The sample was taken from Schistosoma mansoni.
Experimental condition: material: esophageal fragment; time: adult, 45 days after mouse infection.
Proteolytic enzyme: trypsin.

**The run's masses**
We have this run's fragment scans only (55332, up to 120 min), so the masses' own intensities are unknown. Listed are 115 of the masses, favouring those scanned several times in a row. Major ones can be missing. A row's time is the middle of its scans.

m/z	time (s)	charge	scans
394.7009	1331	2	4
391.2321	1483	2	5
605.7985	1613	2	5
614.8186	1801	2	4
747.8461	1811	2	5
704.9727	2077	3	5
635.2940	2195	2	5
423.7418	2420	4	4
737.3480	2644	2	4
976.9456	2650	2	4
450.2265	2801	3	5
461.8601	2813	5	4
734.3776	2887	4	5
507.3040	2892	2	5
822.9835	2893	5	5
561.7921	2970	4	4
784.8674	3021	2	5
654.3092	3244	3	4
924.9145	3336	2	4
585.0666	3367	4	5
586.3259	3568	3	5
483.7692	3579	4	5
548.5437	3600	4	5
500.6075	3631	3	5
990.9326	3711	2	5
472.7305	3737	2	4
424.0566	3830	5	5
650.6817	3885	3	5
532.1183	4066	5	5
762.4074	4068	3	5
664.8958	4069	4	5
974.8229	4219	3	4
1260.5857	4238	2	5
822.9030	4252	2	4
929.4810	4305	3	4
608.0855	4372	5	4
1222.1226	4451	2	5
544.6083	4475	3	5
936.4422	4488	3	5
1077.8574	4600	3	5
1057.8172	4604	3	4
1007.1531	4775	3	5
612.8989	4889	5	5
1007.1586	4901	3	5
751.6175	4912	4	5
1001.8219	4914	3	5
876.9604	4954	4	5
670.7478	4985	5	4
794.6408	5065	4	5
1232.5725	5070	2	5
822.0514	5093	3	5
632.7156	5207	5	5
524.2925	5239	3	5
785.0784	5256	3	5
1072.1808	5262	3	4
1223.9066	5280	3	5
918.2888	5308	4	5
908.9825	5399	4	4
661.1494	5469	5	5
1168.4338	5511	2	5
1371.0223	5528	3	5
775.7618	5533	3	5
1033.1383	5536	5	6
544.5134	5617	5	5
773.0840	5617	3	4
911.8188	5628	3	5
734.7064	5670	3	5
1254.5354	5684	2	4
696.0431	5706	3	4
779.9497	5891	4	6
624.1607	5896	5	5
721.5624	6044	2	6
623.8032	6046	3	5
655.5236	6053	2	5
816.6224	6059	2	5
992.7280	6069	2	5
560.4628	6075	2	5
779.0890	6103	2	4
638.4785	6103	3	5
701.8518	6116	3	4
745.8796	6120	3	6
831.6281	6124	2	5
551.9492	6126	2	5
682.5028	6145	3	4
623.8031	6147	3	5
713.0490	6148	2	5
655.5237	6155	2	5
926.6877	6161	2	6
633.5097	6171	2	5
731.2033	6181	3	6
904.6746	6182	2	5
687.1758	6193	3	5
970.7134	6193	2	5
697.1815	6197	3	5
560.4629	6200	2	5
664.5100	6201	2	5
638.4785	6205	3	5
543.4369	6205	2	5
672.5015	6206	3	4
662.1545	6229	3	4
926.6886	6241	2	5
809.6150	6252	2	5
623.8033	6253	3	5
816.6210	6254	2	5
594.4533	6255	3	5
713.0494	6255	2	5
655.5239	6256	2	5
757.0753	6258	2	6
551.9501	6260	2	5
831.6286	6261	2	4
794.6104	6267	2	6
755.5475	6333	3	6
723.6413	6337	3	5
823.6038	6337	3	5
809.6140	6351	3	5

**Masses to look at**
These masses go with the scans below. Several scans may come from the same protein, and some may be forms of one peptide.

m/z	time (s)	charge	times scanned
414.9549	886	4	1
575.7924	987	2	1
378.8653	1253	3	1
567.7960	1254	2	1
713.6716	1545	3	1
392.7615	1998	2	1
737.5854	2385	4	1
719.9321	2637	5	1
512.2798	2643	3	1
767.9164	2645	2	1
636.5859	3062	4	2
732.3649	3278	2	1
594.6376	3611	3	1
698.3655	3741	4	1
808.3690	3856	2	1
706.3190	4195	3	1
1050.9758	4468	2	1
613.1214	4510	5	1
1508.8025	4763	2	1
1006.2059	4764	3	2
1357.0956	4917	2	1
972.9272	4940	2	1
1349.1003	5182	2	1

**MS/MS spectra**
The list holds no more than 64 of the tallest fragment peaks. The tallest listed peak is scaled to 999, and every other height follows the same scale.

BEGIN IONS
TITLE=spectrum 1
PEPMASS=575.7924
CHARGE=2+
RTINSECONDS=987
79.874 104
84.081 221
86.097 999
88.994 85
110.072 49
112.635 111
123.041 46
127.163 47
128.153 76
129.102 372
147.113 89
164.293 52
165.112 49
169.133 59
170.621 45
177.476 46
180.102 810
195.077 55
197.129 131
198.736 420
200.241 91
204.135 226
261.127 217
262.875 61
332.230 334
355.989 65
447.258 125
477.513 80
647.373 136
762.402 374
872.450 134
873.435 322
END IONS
Top hit: IM[Oxidation]QDSIDKGK
Estimated probability: 99%
Source protein: Smp_202690 (A0A3Q0KV25)
Interpreted peaks:
| m/z | ion |
|---|---|
| 86.097 | imm L/I |
| 762.402 | y7 |
| 129.102 | y1-H2O |
| 332.230 | y3 |
| 873.435 | y8-NH3 |
| 204.135 | y2 |
| 84.081 | imm K-NH3 |
| 261.127 | b2 |
| 647.373 | y6 |
| 872.450 | y8-H2O |
| 197.129 | b2-CH4SO |
| 447.258 | y4 |
| 147.113 | y1 |

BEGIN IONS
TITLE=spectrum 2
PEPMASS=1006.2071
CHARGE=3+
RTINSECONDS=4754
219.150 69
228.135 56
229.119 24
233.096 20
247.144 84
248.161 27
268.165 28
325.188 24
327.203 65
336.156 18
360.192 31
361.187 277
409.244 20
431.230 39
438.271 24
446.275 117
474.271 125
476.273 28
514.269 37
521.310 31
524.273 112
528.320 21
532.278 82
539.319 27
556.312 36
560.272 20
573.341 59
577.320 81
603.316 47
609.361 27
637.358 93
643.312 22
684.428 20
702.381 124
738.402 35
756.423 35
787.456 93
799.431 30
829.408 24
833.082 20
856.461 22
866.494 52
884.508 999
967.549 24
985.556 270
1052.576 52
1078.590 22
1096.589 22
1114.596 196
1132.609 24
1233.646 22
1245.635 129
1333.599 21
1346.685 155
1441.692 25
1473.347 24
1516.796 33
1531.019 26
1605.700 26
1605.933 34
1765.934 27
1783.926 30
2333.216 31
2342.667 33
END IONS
Top hit: FVNIVEPVYATPAVGLTMETPPLTDITK
Estimated probability: 99%
Source protein: Smp_202690 (A0A3Q0KV25)
Interpreted peaks:
| m/z | ion |
|---|---|
| 884.508 | y8 |
| 361.187 | b3 |
| 985.556 | y9 |
| 1114.596 | y10 |
| 1346.685 | y12 |
| 1245.635 | y11 |
| 474.271 | b4 |
| 702.381 | b6 |
| 446.275 | a4 |
| 524.273 | internal PPLTD |
| 637.358 | internal PPLTDI |
| 787.456 | y7 |
| 247.144 | b2 |
| 532.278 | internal PVYAT |
| 577.320 | y5 |
| 219.150 | a2 |
| 327.203 | internal VNI |
| 573.341 | b5 |
| 228.135 | internal NI |
| 866.494 | y8-H2O |
| 431.230 | internal PVYA |
| 556.312 | b5-NH3 |
| 1516.796 | y14 |
| 360.192 | internal PVY |
| 799.431 | b7 |
| 476.273 | y4 |
| 268.165 | internal PAV |
| 539.319 | internal PAVGLT |
| 248.161 | y2 |
| 1765.934 | y17-H2O |
| 325.188 | internal PAVG |
| 229.119 | internal VE |
| 438.271 | internal PAVGL |
| 1132.609 | b10 |
| 967.549 | y9-H2O |
| 1233.646 | b11 |
| 1096.589 | y10-H2O |
| 233.096 | internal TM |
| 409.244 | internal TPPL |
| 336.156 | internal YAT |

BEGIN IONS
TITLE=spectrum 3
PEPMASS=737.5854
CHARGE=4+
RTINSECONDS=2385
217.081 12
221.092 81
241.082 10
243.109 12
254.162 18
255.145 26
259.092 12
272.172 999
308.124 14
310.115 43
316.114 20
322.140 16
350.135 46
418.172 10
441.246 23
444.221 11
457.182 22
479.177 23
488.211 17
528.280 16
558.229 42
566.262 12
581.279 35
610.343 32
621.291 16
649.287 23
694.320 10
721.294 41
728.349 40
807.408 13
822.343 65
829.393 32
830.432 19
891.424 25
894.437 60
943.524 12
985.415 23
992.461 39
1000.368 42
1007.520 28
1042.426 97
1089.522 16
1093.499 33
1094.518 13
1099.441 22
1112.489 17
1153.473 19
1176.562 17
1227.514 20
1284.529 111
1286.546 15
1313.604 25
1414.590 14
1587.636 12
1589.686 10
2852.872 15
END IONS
Top hit: YGEEGLKGGPTSSEGGQGYTYTFHGDPR
Estimated probability: 99%
Source protein: DnaJ homolog subfamily B member 13 (G4VQD2)
Interpreted peaks:
| m/z | ion |
|---|---|
| 272.172 | y2 |
| 221.092 | b2 |
| 350.135 | b3 |
| 310.115 | internal HGD |
| 728.349 | y6 |
| 992.461 | y8 |
| 581.279 | y5 |
| 1093.499 | y9 |
| 829.393 | y7 |
| 255.145 | y2-NH3 |
| 891.424 | b9 |
| 479.177 | b4 |
| 649.287 | b6 |
| 457.182 | internal FHGD |
| 316.114 | internal GEE |
| 254.162 | y2-H2O |
| 1176.562 | b12 |
| 621.291 | a6 |
| 322.140 | a3 |
| 1089.522 | b11 |
| 217.081 | internal SE |
| 243.109 | internal GGQ |
| 259.092 | internal EE |
| 444.221 | y4 |
| 241.082 | internal EE-H2O |

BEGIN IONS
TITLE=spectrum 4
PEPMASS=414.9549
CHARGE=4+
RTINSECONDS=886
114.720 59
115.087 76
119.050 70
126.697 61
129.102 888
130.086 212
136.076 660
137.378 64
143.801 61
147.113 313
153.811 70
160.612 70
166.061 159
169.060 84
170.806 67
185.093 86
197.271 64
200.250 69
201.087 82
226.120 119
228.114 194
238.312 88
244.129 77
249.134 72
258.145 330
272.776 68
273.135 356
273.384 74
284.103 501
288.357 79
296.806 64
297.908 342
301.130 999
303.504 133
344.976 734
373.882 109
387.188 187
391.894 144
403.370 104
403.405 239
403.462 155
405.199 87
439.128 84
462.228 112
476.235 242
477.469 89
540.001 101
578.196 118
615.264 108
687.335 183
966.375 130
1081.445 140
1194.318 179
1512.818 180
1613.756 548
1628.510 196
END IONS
Top hit: YHPDKNKSPNAEEK
Estimated probability: 90%
Source protein: DnaJ homolog subfamily B member 13 (G4VQD2)
Interpreted peaks:
| m/z | ion |
|---|---|
| 301.130 | b2 |
| 129.102 | y1-H2O |
| 136.076 | imm Y |
| 273.135 | a2 |
| 258.145 | y2-H2O |
| 147.113 | y1 |
| 476.235 | y4 |
| 130.086 | y1-NH3 |
| 387.188 | y3-H2O |
| 687.335 | y6 |
| 405.199 | y3 |

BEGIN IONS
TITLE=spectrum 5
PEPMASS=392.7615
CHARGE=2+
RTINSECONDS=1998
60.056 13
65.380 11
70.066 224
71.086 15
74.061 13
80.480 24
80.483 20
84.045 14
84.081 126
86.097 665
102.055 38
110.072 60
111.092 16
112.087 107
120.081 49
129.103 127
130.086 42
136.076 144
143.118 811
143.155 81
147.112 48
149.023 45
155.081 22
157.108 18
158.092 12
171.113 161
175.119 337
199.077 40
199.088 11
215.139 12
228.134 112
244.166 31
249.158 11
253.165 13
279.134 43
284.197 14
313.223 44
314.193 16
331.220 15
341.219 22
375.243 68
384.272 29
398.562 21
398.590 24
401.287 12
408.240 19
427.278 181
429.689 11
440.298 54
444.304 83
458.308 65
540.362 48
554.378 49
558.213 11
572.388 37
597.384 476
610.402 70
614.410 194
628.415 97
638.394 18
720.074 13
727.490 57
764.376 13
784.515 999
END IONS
Top hit: GLGILRR
Estimated probability: 98%
Source protein: Smp_202690 (A0A3Q0KV25)
Interpreted peaks:
| m/z | ion |
|---|---|
| 784.515 | precursor |
| 143.118 | a2 |
| 86.097 | imm L/I |
| 597.384 | y5-NH3 |
| 175.119 | y1 |
| 614.410 | y5 |
| 427.278 | y3-NH3 |
| 171.113 | b2 |
| 228.134 | b3 |
| 112.087 | imm R-NH3 |
| 444.304 | y3 |
| 610.402 | b6 |
| 727.490 | y6 |
| 440.298 | internal GILR |
| 540.362 | y4-NH3 |
| 313.223 | a4 |
| 341.219 | b4 |
| 157.108 | y1-H2O |
| 314.193 | y2-NH3 |
| 331.220 | y2 |
| 284.197 | internal LGI |
| 158.092 | y1-NH3 |

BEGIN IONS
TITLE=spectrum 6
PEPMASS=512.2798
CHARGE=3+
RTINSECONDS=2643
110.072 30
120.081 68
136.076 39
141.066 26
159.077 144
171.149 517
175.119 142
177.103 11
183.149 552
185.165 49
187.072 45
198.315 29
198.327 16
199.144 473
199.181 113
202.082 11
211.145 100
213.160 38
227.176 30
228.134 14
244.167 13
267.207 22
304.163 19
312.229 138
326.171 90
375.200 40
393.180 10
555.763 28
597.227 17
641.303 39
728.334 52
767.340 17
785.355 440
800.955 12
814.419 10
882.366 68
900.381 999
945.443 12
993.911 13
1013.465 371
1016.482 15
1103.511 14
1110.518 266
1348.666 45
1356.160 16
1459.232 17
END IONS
Top hit: VVLLPIDGSEHAER
Estimated probability: 99%
Source protein: Smp_202690 (A0A3Q0KV25)
Interpreted peaks:
| m/z | ion |
|---|---|
| 900.381 | y8 |
| 183.149 | internal LP-CO |
| 171.149 | a2 |
| 199.144 | b2 |
| 785.355 | y7 |
| 1013.465 | y9 |
| 1110.518 | y10 |
| 175.119 | y1 |
| 312.229 | b3 |
| 199.181 | internal LL-CO |
| 211.145 | internal LP |
| 326.171 | internal PID |
| 882.366 | y8-H2O |
| 728.334 | y6 |
| 185.165 | internal VL-CO |
| 375.200 | y3 |
| 641.303 | y5 |
| 213.160 | internal VL |
| 110.072 | imm H |
| 227.176 | internal LL |
| 555.763 | y10++ |
| 304.163 | y2 |
| 767.340 | y7-H2O |
| 393.180 | y7++ |

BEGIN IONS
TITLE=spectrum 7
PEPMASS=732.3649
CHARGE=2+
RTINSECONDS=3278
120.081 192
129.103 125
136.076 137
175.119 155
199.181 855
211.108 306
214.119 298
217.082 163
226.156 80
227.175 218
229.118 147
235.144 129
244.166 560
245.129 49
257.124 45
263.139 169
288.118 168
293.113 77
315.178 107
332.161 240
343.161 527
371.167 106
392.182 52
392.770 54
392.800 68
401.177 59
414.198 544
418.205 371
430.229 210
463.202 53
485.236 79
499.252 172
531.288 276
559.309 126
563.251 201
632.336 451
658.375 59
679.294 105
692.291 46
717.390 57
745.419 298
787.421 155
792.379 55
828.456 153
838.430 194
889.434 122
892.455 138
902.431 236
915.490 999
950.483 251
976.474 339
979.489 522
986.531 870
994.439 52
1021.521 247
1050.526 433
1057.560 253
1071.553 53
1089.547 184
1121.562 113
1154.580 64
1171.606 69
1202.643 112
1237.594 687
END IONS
Top hit: unassigned

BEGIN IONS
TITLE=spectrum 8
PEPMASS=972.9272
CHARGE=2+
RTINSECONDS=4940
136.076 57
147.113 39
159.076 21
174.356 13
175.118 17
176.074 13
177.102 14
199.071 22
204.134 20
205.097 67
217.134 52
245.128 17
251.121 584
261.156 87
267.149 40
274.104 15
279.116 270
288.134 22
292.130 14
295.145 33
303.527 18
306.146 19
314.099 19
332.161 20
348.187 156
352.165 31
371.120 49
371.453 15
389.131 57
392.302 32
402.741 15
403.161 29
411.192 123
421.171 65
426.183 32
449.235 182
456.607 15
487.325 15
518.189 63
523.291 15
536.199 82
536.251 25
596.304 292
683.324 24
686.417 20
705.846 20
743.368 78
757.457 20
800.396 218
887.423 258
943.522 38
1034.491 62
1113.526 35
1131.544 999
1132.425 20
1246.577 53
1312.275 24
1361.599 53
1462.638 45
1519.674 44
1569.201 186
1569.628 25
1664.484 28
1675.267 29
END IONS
Top hit: MFFGTDDPFSGFFTSGGK
Estimated probability: 99%
Source protein: DnaJ homolog subfamily B member 13 (G4VQD2)
Interpreted peaks:
| m/z | ion |
|---|---|
| 1131.544 | y11 |
| 251.121 | a2 |
| 596.304 | y6 |
| 279.116 | b2 |
| 887.423 | y9 |
| 800.396 | y8 |
| 449.235 | y5 |
| 348.187 | y4 |
| 261.156 | y3 |
| 743.368 | y7 |
| 205.097 | internal FG |
| 421.171 | internal FGTD |
| 1034.491 | y10 |
| 389.131 | internal GTDD |
| 1246.577 | y12 |
| 1361.599 | y13 |
| 217.134 | internal PF-CO |
| 1462.638 | y14 |
| 1519.674 | y15 |
| 267.149 | internal FF-CO |
| 147.113 | y1 |
| 1113.526 | y11-H2O |
| 295.145 | internal FF |
| 426.183 | b3 |
| 352.165 | internal FFG |
| 536.251 | internal PFSGF |
| 288.134 | internal FGT-H2O |
| 159.076 | internal GT |
| 332.161 | internal PFS |
| 204.134 | y2 |
| 306.146 | internal FGT |
| 245.128 | internal PF |
| 274.104 | internal GTD |
| 177.102 | internal FG-CO |
| 292.130 | internal FSG |

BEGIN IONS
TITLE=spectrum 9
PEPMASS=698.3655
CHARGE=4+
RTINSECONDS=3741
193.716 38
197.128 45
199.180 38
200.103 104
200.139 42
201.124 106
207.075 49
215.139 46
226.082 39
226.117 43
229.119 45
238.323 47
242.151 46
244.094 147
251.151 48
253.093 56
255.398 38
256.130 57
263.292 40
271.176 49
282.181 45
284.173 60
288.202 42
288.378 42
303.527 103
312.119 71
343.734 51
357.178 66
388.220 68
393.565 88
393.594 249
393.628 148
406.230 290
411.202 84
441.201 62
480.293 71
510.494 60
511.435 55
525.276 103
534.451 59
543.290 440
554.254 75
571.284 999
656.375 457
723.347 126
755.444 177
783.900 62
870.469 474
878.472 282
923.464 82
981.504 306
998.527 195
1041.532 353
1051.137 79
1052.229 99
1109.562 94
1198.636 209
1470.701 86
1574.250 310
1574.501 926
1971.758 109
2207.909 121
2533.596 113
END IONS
Top hit: KAQQDPPIYHDLSVSLQDVLHGTTK
Estimated probability: 90%
Source protein: DnaJ homolog subfamily B member 13 (G4VQD2)
Interpreted peaks:
| m/z | ion |
|---|---|
| 571.284 | b5 |
| 870.469 | y8 |
| 656.375 | y6 |
| 543.290 | y5 |
| 1041.532 | b9 |
| 981.504 | y9-NH3 |
| 406.230 | y4 |
| 878.472 | b8 |
| 1198.636 | y11 |
| 998.527 | y9 |
| 755.444 | y7 |
| 244.094 | internal QD |
| 723.347 | internal PPIYHD |
| 201.124 | internal LS |
| 200.103 | internal AQ |
| 525.276 | y5-H2O |
| 554.254 | b5-NH3 |
| 388.220 | y4-H2O |
| 357.178 | internal LQD |
| 253.093 | internal HD |
| 251.151 | internal LH |
| 242.151 | internal LQ |
| 229.119 | internal DL |
| 200.139 | b2 |

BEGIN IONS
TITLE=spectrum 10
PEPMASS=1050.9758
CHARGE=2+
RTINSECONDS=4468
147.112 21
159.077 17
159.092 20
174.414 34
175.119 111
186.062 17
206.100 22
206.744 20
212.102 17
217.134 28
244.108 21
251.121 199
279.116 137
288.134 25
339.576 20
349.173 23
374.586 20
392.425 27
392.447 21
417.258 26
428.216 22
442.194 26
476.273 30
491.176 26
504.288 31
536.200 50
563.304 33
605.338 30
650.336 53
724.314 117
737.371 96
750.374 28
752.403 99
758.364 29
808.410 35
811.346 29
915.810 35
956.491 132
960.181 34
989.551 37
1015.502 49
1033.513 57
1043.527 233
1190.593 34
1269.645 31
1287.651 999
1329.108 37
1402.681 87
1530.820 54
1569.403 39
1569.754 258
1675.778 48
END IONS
Relative to scan 8, this peptide measures about 156.10 Da heavier. The peaks in common include scan 8's b2. Shifted by that mass: that scan's y3 to 417.258 (y4 here), y4 to 504.288 (y5 here), y5 to 605.338 (y6 here), y6 to 752.403 (y7 here), y8 to 956.491 (y9 here).
Top hit: MFFGTDDPFSGFFTSGGKR
Estimated probability: 99%
Source protein: DnaJ homolog subfamily B member 13 (G4VQD2)
Interpreted peaks:
| m/z | ion |
|---|---|
| 1287.651 | y12 |
| 1043.527 | y10 |
| 251.121 | a2 |
| 279.116 | b2 |
| 956.491 | y9 |
| 175.119 | y1 |
| 752.403 | y7 |
| 1402.681 | y13 |
| 1675.778 | y16 |
| 1190.593 | y11 |
| 1269.645 | y12-H2O |
| 504.288 | y5 |
| 605.338 | y6 |
| 417.258 | y4 |
| 159.077 | internal GT |

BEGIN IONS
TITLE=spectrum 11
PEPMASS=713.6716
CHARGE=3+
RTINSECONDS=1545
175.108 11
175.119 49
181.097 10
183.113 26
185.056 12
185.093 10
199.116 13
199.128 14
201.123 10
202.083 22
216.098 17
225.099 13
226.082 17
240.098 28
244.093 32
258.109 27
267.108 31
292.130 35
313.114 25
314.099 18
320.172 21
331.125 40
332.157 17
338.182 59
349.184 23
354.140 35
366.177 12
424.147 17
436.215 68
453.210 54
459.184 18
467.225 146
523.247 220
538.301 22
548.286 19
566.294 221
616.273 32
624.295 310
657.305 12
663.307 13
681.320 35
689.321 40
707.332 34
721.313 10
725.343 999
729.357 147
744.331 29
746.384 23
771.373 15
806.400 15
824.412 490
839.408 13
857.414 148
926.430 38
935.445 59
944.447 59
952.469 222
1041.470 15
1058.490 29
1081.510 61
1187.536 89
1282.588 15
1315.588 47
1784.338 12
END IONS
Top hit: ISHEVYQSNEQVTTSSSSR
Estimated probability: 99%
Source protein: Dolichyl-diphosphooligosaccharide--protein glycosyltransferase subunit KCP2 (G4VG84)
Interpreted peaks:
| m/z | ion |
|---|---|
| 725.343 | y7 |
| 824.412 | y8 |
| 624.295 | y6 |
| 952.469 | y9 |
| 566.294 | b5 |
| 523.247 | y5 |
| 857.414 | b7 |
| 729.357 | b6 |
| 467.225 | b4 |
| 1187.536 | b10 |
| 436.215 | y4 |
| 1081.510 | y10 |
| 935.445 | y9-NH3 |
| 944.447 | b8 |
| 338.182 | b3 |
| 453.210 | internal SHEV |
| 175.119 | y1 |
| 1315.588 | b11 |
| 331.125 | internal SNE |
| 926.430 | b8-H2O |
| 292.130 | internal YQ |
| 354.140 | internal SHE |
| 707.332 | y7-H2O |
| 244.093 | internal NE |
| 267.108 | internal HE |
| 1058.490 | b9 |
| 240.098 | internal EQ-H2O |
| 258.109 | internal EQ |
| 183.113 | b2-H2O |
| 313.114 | internal SNE-H2O |
| 349.184 | y3 |
| 538.301 | a5 |
| 202.083 | internal SN |
| 320.172 | b3-H2O |
| 548.286 | b5-H2O |
| 459.184 | internal QSNE |
| 226.082 | internal NE-H2O |
| 332.157 | y3-NH3 |
| 216.098 | internal QS |
| 806.400 | y8-H2O |
| 1282.588 | y12 |
| 1041.470 | b9-NH3 |
| 225.099 | internal SH |
| 839.408 | b7-H2O |
| 366.177 | internal HEV |
| 201.123 | b2 |

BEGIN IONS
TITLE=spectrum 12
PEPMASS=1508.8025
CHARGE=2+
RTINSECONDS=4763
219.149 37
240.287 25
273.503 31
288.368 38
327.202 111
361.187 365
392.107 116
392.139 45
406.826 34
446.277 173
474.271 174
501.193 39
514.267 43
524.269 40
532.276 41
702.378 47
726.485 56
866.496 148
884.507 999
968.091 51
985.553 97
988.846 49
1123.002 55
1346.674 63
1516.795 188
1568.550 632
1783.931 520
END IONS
Same neutral mass as scan 2, in a different charge state and at about the same time. Recurring here: scan 2's b3, b4, b6, y8, y9, y12 and y14.
Top hit: FVNIVEPVYATPAVGLTMETPPLTDITK
Estimated probability: 90%
Source protein: Smp_202690 (A0A3Q0KV25)
Interpreted peaks:
| m/z | ion |
|---|---|
| 884.507 | y8 |
| 1783.931 | y17 |
| 361.187 | b3 |
| 1516.795 | y14 |
| 474.271 | b4 |
| 446.277 | a4 |
| 866.496 | y8-H2O |
| 327.202 | internal VNI |
| 985.553 | y9 |
| 1346.674 | y12 |
| 702.378 | b6 |
| 532.276 | internal PVYAT |
| 524.269 | internal PPLTD |
| 219.149 | a2 |

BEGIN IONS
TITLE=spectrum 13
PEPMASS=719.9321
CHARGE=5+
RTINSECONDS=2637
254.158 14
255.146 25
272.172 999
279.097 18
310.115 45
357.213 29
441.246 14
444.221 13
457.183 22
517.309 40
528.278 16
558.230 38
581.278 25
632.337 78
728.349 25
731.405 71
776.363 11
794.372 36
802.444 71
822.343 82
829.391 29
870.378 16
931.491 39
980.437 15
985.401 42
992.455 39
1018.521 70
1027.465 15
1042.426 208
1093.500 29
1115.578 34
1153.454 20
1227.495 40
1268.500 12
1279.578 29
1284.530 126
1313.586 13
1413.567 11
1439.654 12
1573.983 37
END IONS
Compared with scan 3, the neutral mass is about 648.31 Da heavier. Shared peaks include scan 3's y2, y4, y5, y6, y7, y8 and y9.
Top hit: EIYDKYGEEGLKGGPTSSEGGQGYTYTFHGDPR
Estimated probability: 90%
Source protein: DnaJ homolog subfamily B member 13 (G4VQD2)
Interpreted peaks:
| m/z | ion |
|---|---|
| 272.172 | y2 |
| 310.115 | internal HGD |
| 992.455 | y8 |
| 794.372 | b6-H2O |
| 1093.500 | y9 |
| 1279.578 | b11-H2O |
| 829.391 | y7 |
| 728.349 | y6 |
| 581.278 | y5 |
| 255.146 | y2-NH3 |
| 457.183 | internal FHGD |
| 279.097 | internal YD |
| 980.437 | y18++ |
| 444.221 | y4 |
| 1313.586 | y11 |

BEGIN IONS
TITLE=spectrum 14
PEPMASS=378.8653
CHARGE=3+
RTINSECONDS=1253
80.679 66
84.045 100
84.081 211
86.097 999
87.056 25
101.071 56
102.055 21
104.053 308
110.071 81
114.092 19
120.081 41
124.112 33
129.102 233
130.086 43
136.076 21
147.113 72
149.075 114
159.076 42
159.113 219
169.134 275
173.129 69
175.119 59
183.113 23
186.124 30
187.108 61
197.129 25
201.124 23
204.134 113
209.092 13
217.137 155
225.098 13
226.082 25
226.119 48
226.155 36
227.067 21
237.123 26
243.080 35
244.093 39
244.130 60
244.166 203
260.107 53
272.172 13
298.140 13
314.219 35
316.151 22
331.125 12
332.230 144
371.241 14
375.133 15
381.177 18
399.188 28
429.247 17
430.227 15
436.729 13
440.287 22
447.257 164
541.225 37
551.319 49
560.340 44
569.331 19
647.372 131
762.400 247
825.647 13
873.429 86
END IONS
Relative to scan 1, the neutral mass is about 16.00 Da lighter. Shared peaks include scan 1's y1, y2, y3, y4, y6 and y7.
Top hit: IMQDSIDKGK
Estimated probability: 99%
Source protein: Smp_202690 (A0A3Q0KV25)
Interpreted peaks:
| m/z | ion |
|---|---|
| 86.097 | imm L/I |
| 104.053 | imm M |
| 762.400 | y7 |
| 129.102 | y1-H2O |
| 84.081 | imm K-NH3 |
| 447.257 | y4 |
| 217.137 | a2 |
| 332.230 | y3 |
| 647.372 | y6 |
| 204.134 | y2 |
| 84.045 | imm Q-NH3 |
| 873.429 | y8-NH3 |
| 147.113 | y1 |
| 173.129 | internal SI-CO |
| 187.108 | y2-NH3 |
| 244.130 | internal DK |
| 101.071 | imm Q |
| 260.107 | internal MQ |
| 560.340 | y5 |
| 130.086 | y1-NH3 |
| 244.093 | internal QD |
| 314.219 | y3-H2O |
| 186.124 | y2-H2O |
| 201.124 | internal SI |
| 183.113 | internal SI-H2O |
| 316.151 | internal DSI |
| 429.247 | y4-H2O |
| 375.133 | internal MQD |
| 430.227 | y4-NH3 |
| 298.140 | internal DSI-H2O |
| 436.729 | y8-H2O++ |
| 331.125 | internal QDS |

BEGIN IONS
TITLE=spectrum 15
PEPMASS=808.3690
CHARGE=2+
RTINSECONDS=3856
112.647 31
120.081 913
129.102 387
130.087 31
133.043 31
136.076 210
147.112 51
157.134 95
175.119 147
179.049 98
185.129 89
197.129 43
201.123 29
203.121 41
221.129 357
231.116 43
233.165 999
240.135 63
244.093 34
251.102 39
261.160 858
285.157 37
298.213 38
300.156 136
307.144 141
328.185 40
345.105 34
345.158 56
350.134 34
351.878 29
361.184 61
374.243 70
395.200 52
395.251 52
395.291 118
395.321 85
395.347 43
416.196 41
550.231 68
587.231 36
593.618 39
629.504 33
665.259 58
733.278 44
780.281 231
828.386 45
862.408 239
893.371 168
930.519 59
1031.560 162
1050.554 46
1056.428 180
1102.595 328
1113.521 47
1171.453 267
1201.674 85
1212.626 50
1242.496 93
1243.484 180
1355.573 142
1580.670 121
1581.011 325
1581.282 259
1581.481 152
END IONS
Top hit: IFLADYLDDNEKC[Carbamidomethyl]
Estimated probability: 99%
Source protein: mitogen-activated protein kinase kinase (G4V782)
Interpreted peaks:
| m/z | ion |
|---|---|
| 233.165 | a2 |
| 120.081 | imm F |
| 261.160 | b2 |
| 1171.453 | y9 |
| 780.281 | y6 |
| 136.076 | imm Y |
| 1056.428 | y8 |
| 893.371 | y7 |
| 1355.573 | y11 |
| 307.144 | y2 |
| 300.156 | internal LAD |
| 179.049 | y1 |
| 157.134 | internal LA-CO |
| 1242.496 | y10 |
| 185.129 | internal LA |
| 374.243 | b3 |
| 550.231 | y4 |
| 665.259 | y5 |
| 345.105 | internal DDN |
| 244.093 | internal NE |
| 350.134 | internal ADY |
| 133.043 | imm C(cam) |
Further peaks fit a co-eluting peptide: MVNAVATVQNVIMAR/2 at m/z 808.94, with y1 175.119, b2 231.116, b3 345.158, b4 416.196, y8 930.519, y9 1031.560, y11 1201.674

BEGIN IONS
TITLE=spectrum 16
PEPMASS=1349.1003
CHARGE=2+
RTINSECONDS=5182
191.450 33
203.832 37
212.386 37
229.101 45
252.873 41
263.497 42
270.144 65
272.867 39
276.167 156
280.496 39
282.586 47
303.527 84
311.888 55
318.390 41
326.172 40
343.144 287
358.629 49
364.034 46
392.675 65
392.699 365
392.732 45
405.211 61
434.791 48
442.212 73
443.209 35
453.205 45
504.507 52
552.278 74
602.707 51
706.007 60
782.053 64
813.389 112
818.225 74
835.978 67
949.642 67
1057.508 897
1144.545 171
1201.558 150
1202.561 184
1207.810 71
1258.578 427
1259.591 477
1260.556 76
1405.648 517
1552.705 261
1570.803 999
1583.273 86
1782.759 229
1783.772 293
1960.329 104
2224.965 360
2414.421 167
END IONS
Top hit: STVGEPMNVDDFFGGSPFGGFFETR
Estimated probability: 90%
Source protein: DnaJ homolog subfamily B member 13 (G4VQD2)
Interpreted peaks:
| m/z | ion |
|---|---|
| 1057.508 | y9 |
| 1405.648 | y13 |
| 1259.591 | y12 isotope |
| 1258.578 | y12 |
| 1783.772 | y16 isotope |
| 343.144 | internal PMN |
| 1552.705 | y14 |
| 1782.759 | y16 |
| 1202.561 | y11 isotope |
| 1144.545 | y10 |
| 276.167 | y2 |
| 1201.558 | y11 |
| 813.389 | y7 |
| 552.278 | y4 |
| 442.212 | internal PMNV |
| 270.144 | b3-H2O |
| 405.211 | y3 |

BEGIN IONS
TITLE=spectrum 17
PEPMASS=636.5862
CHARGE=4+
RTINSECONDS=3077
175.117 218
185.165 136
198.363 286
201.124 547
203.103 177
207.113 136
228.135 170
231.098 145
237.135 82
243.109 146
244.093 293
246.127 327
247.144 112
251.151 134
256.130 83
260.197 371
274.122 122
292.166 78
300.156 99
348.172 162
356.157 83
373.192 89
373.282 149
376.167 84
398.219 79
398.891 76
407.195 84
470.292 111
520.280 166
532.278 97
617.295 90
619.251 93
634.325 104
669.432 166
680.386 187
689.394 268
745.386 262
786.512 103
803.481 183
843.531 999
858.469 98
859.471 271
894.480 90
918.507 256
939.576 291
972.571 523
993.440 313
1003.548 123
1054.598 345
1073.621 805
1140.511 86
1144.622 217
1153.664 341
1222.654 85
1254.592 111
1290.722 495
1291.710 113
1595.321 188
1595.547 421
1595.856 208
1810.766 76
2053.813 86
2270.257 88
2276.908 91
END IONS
Top hit: KYDINC[Carbamidomethyl]QAFLHVDNRPGAALLK
Estimated probability: 99%
Source protein: Smp_202690 (A0A3Q0KV25)
Interpreted peaks:
| m/z | ion |
|---|---|
| 1290.722 | y12 |
| 260.197 | y2 |
| 1054.598 | y10 |
| 1153.664 | y11 |
| 993.440 | b8 |
| 939.576 | y9 |
| 669.432 | y7 |
| 520.280 | b4 |
| 373.282 | y3 |
| 470.292 | y9++ |
| 634.325 | b5 |
| 617.295 | b5-NH3 |
| 1140.511 | b9 |
| 407.195 | b3 |
| 398.219 | internal FLH |
| 292.166 | b2 |

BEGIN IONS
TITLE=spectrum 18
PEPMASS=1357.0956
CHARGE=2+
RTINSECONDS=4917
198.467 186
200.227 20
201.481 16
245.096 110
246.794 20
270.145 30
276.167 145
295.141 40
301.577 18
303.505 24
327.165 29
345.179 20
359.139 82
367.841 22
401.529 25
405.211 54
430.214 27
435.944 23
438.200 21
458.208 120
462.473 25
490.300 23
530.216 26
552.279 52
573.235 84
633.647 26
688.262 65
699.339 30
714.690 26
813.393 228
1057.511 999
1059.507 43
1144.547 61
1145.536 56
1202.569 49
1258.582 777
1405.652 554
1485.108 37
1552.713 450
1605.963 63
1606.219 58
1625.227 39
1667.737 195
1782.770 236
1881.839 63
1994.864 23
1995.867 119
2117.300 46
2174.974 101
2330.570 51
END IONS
Against scan 16, this peptide measures about 15.99 Da heavier. Recurring here: scan 16's y4, y7, y9, y10, y12, y13, y14 and y16.
Top hit: STVGEPM[Oxidation]NVDDFFGGSPFGGFFETR
Estimated probability: 99%
Source protein: DnaJ homolog subfamily B member 13 (G4VQD2)
Interpreted peaks:
| m/z | ion |
|---|---|
| 1057.511 | y9 |
| 1258.582 | y12 |
| 1405.652 | y13 |
| 1552.713 | y14 |
| 1782.770 | y16 |
| 813.393 | y7 |
| 1667.737 | y15 |
| 276.167 | y2 |
| 458.208 | internal PM[Oxidation]NV |
| 1995.867 | y18 |
| 245.096 | internal PM[Oxidation] |
| 573.235 | internal PM[Oxidation]NVD |
| 359.139 | internal PM[Oxidation]N |
| 688.262 | internal PM[Oxidation]NVDD |
| 1881.839 | y17 |
| 1144.547 | y10 |
| 405.211 | y3 |
| 552.279 | y4 |
| 699.339 | y5 |
| 270.145 | b3-H2O |
| 327.165 | b4-H2O |
| 345.179 | b4 |

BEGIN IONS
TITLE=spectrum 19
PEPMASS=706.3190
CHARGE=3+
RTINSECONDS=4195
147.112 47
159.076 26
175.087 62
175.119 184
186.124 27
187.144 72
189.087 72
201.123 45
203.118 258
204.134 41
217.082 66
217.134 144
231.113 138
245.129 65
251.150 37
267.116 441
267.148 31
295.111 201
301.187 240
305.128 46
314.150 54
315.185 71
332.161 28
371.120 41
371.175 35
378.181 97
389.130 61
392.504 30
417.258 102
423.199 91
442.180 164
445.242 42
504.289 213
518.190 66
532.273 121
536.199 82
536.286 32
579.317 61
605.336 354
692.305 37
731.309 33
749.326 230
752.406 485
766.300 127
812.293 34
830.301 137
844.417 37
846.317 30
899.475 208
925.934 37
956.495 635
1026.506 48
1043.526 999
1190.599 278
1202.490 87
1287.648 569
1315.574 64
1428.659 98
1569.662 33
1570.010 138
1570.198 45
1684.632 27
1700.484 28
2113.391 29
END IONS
Compared with scan 10, the neutral mass is about 16.00 Da heavier. Recurring here: that scan's y4, y5, y6, y7, y9, y10, y11 and y12. Moved by the same mass: that scan's b2 to 295.111.
Top hit: M[Oxidation]FFGTDDPFSGFFTSGGKR
Estimated probability: 99%
Source protein: DnaJ homolog subfamily B member 13 (G4VQD2)
Interpreted peaks:
| m/z | ion |
|---|---|
| 1043.526 | y10 |
| 956.495 | y9 |
| 1287.648 | y12 |
| 752.406 | y7 |
| 267.116 | a2 |
| 605.336 | y6 |
| 1190.599 | y11 |
| 504.289 | y5 |
| 899.475 | y8 |
| 295.111 | b2 |
| 175.119 | y1 |
| 442.180 | b3 |
| 217.134 | internal PF-CO |
| 231.113 | b2-CH4SO |
| 830.301 | b7 |
| 766.300 | b7-CH4SO |
| 417.258 | y4 |
| 378.181 | b3-CH4SO |
| 189.087 | internal TS |
| 245.129 | internal PF |
| 389.130 | internal GTDD |
| 314.150 | internal PFS-H2O |
| 1026.506 | y10-NH3 |
| 812.293 | b7-H2O |
| 332.161 | internal PFS |
| 186.124 | internal GK |
| 159.076 | internal GT |
Further peaks fit a co-eluting peptide: SETEFHDINEIIHLGDIIGC[Carbamidomethyl]SGSPGK/4 at m/z 707.09, with y1 147.112, y2 204.134, b2 217.082, y3 301.187, y5 445.242, y6 532.273, y7 692.305, y8 749.326, b10 1202.490, b11 1315.574, b12 1428.659

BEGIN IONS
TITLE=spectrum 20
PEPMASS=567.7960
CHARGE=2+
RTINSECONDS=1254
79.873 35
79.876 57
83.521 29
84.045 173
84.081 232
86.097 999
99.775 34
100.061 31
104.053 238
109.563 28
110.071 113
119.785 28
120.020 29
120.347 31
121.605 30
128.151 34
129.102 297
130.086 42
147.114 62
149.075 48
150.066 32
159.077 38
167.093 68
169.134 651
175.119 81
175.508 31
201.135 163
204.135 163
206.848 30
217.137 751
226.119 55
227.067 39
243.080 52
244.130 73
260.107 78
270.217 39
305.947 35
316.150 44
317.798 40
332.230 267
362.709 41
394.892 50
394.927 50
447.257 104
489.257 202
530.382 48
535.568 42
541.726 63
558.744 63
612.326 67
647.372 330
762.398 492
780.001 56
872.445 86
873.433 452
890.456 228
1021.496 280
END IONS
Same neutral mass as scan 14, in a different charge state and at about the same time. Shared peaks include that scan's y1, y2, y3, y4, y6 and y7.
Top hit: IMQDSIDKGK
Estimated probability: 99%
Source protein: Smp_202690 (A0A3Q0KV25)
Interpreted peaks:
| m/z | ion |
|---|---|
| 86.097 | imm L/I |
| 217.137 | a2 |
| 762.398 | y7 |
| 873.433 | y8-NH3 |
| 647.372 | y6 |
| 129.102 | y1-H2O |
| 1021.496 | y9 |
| 332.230 | y3 |
| 104.053 | imm M |
| 84.081 | imm K-NH3 |
| 890.456 | y8 |
| 84.045 | imm Q-NH3 |
| 204.135 | y2 |
| 447.257 | y4 |
| 872.445 | y8-H2O |
| 260.107 | internal MQ |
| 244.130 | internal DK |
| 147.114 | y1 |
| 316.150 | internal DSI |
| 130.086 | y1-NH3 |

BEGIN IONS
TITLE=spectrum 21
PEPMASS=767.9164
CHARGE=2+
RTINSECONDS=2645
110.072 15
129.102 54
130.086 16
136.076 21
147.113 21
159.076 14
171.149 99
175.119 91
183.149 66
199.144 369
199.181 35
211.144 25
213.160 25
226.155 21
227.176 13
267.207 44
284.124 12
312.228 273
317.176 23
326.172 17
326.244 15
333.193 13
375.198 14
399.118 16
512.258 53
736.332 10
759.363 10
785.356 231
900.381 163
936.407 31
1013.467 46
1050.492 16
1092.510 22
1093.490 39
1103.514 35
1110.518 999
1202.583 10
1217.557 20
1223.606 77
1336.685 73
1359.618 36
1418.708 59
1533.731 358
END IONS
The same neutral mass as scan 6, at another charge and at about the same time. Shared peaks include that scan's b2, b3, y1, y3, y7, y8, y9 and y10.
Top hit: VVLLPIDGSEHAER
Estimated probability: 99%
Source protein: Smp_202690 (A0A3Q0KV25)
Interpreted peaks:
| m/z | ion |
|---|---|
| 1110.518 | y10 |
| 199.144 | b2 |
| 312.228 | b3 |
| 785.356 | y7 |
| 900.381 | y8 |
| 171.149 | a2 |
| 175.119 | y1 |
| 1223.606 | y11 |
| 1336.685 | y12 |
| 183.149 | internal LP-CO |
| 512.258 | y4 |
| 1013.467 | y9 |
| 1093.490 | y10-NH3 |
| 199.181 | internal LL-CO |
| 213.160 | internal VL |
| 211.144 | internal LP |
| 1092.510 | y10-H2O |
| 326.172 | internal PID |
| 326.244 | internal VLL |
| 110.072 | imm H |
| 375.198 | y3 |
| 227.176 | internal LL |

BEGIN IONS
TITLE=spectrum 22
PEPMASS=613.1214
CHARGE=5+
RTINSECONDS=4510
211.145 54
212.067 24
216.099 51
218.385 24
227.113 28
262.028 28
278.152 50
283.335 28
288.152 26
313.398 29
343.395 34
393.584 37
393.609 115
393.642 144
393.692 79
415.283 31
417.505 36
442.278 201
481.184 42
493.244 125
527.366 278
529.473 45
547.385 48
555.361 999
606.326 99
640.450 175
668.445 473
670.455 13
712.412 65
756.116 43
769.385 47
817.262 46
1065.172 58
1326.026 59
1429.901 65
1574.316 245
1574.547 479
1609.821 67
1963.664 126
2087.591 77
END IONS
Top hit: SRVVLLPIDGSEHAERAFQWYLTNMK picked at isotope +1
Estimated probability: 90%
Source protein: Smp_202690 (A0A3Q0KV25)
Interpreted peaks:
| m/z | ion |
|---|---|
| 555.361 | b5 |
| 668.445 | b6 |
| 527.366 | a5 |
| 442.278 | b4 |
| 640.450 | a6 |
| 493.244 | y4 |
| 606.326 | y5 |
| 211.145 | internal LP |
| 216.099 | internal TN |
| 278.152 | y2 |
| 769.385 | y6 |
| 227.113 | b2-NH3 |

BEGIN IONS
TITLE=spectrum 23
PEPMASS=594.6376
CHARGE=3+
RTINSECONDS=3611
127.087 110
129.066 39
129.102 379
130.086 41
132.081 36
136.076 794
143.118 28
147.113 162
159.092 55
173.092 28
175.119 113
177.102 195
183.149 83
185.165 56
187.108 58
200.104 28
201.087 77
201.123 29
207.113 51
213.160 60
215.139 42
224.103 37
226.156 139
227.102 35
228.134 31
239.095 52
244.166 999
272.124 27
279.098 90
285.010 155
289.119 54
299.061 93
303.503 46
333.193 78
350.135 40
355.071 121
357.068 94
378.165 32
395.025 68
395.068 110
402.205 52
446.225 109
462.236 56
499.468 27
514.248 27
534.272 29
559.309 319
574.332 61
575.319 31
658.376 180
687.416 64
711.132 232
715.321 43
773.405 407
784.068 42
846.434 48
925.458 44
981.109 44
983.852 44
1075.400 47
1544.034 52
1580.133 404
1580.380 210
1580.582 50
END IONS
Top hit: [Carbamidomethyl]-FKEIAEAYDVLSDPK
Estimated probability: 70%
Source protein: DnaJ homolog subfamily B member 13 (G4VQD2), if the peptide is right
Interpreted peaks:
| m/z | ion |
|---|---|
| 244.166 | y2 |
| 136.076 | imm Y |
| 773.405 | y7 |
| 129.102 | y1-H2O |
| 559.309 | y5 |
| 177.102 | a1 |
| 658.376 | y6 |
| 147.113 | y1 |
| 226.156 | y2-H2O |
| 446.225 | y4 |
| 279.098 | internal YD |
| 333.193 | b2 |
| 201.087 | internal AE |
| 213.160 | internal VL |
| 462.236 | b3 |
| 185.165 | internal VL-CO |
| 846.434 | b7 |
| 130.086 | y1-NH3 |
| 350.135 | internal AYD |
| 378.165 | internal YDV |
| 575.319 | b4 |
| 201.123 | internal LS |
| 173.092 | internal AE-CO |
| 272.124 | internal AEA |

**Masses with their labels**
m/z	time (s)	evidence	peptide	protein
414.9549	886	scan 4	YHPDKNKSPNAEEK	DnaJ homolog subfamily B member 13 (G4VQD2)
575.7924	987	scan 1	IM[Oxidation]QDSIDKGK	Smp_202690 (A0A3Q0KV25)
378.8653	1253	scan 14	IMQDSIDKGK	Smp_202690 (A0A3Q0KV25)
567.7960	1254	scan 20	IMQDSIDKGK	Smp_202690 (A0A3Q0KV25)
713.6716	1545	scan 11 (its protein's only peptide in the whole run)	ISHEVYQSNEQVTTSSSSR	Dolichyl-diphosphooligosaccharide--protein glycosyltransferase subunit KCP2 (G4VG84) (rests on one peptide)
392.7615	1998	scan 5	GLGILRR	Smp_202690 (A0A3Q0KV25)
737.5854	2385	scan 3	YGEEGLKGGPTSSEGGQGYTYTFHGDPR	DnaJ homolog subfamily B member 13 (G4VQD2)
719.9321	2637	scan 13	EIYDKYGEEGLKGGPTSSEGGQGYTYTFHGDPR	DnaJ homolog subfamily B member 13 (G4VQD2)
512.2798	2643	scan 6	VVLLPIDGSEHAER	Smp_202690 (A0A3Q0KV25)
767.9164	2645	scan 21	VVLLPIDGSEHAER	Smp_202690 (A0A3Q0KV25)
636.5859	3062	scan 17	KYDINC[Carbamidomethyl]QAFLHVDNRPGAALLK	Smp_202690 (A0A3Q0KV25)
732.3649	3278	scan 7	unlabelled	-
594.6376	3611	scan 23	[Carbamidomethyl]-FKEIAEAYDVLSDPK (uncertain)	DnaJ homolog subfamily B member 13 (G4VQD2), if the peptide is right
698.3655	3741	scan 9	KAQQDPPIYHDLSVSLQDVLHGTTK	DnaJ homolog subfamily B member 13 (G4VQD2)
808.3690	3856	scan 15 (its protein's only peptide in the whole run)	IFLADYLDDNEKC[Carbamidomethyl]	mitogen-activated protein kinase kinase (G4V782) (rests on one peptide)
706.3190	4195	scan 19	M[Oxidation]FFGTDDPFSGFFTSGGKR	DnaJ homolog subfamily B member 13 (G4VQD2)
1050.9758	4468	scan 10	MFFGTDDPFSGFFTSGGKR	DnaJ homolog subfamily B member 13 (G4VQD2)
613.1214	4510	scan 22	SRVVLLPIDGSEHAERAFQWYLTNMK picked at isotope +1	Smp_202690 (A0A3Q0KV25)
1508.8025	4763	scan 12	FVNIVEPVYATPAVGLTMETPPLTDITK	Smp_202690 (A0A3Q0KV25)
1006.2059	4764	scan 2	FVNIVEPVYATPAVGLTMETPPLTDITK	Smp_202690 (A0A3Q0KV25)
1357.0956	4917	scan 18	STVGEPM[Oxidation]NVDDFFGGSPFGGFFETR	DnaJ homolog subfamily B member 13 (G4VQD2)
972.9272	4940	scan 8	MFFGTDDPFSGFFTSGGK	DnaJ homolog subfamily B member 13 (G4VQD2)
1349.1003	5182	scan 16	STVGEPMNVDDFFGGSPFGGFFETR	DnaJ homolog subfamily B member 13 (G4VQD2)

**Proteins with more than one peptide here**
- Scans 1, 2, 5, 6, 12, 14, 17, 20, 21 and 22: 6 peptides of Smp_202690 (A0A3Q0KV25). These scans cover residues 8-33, 41-78, 90-111 and 127-133 of its 157 residues.
- Scans 3, 4, 8, 9, 10, 13, 16, 18 and 19: 7 peptides of DnaJ homolog subfamily B member 13 (G4VQD2). These scans cover residues 31-44, 62-94, 99-142 and 151-175 of its 335 residues. Scan 23 may belong here too.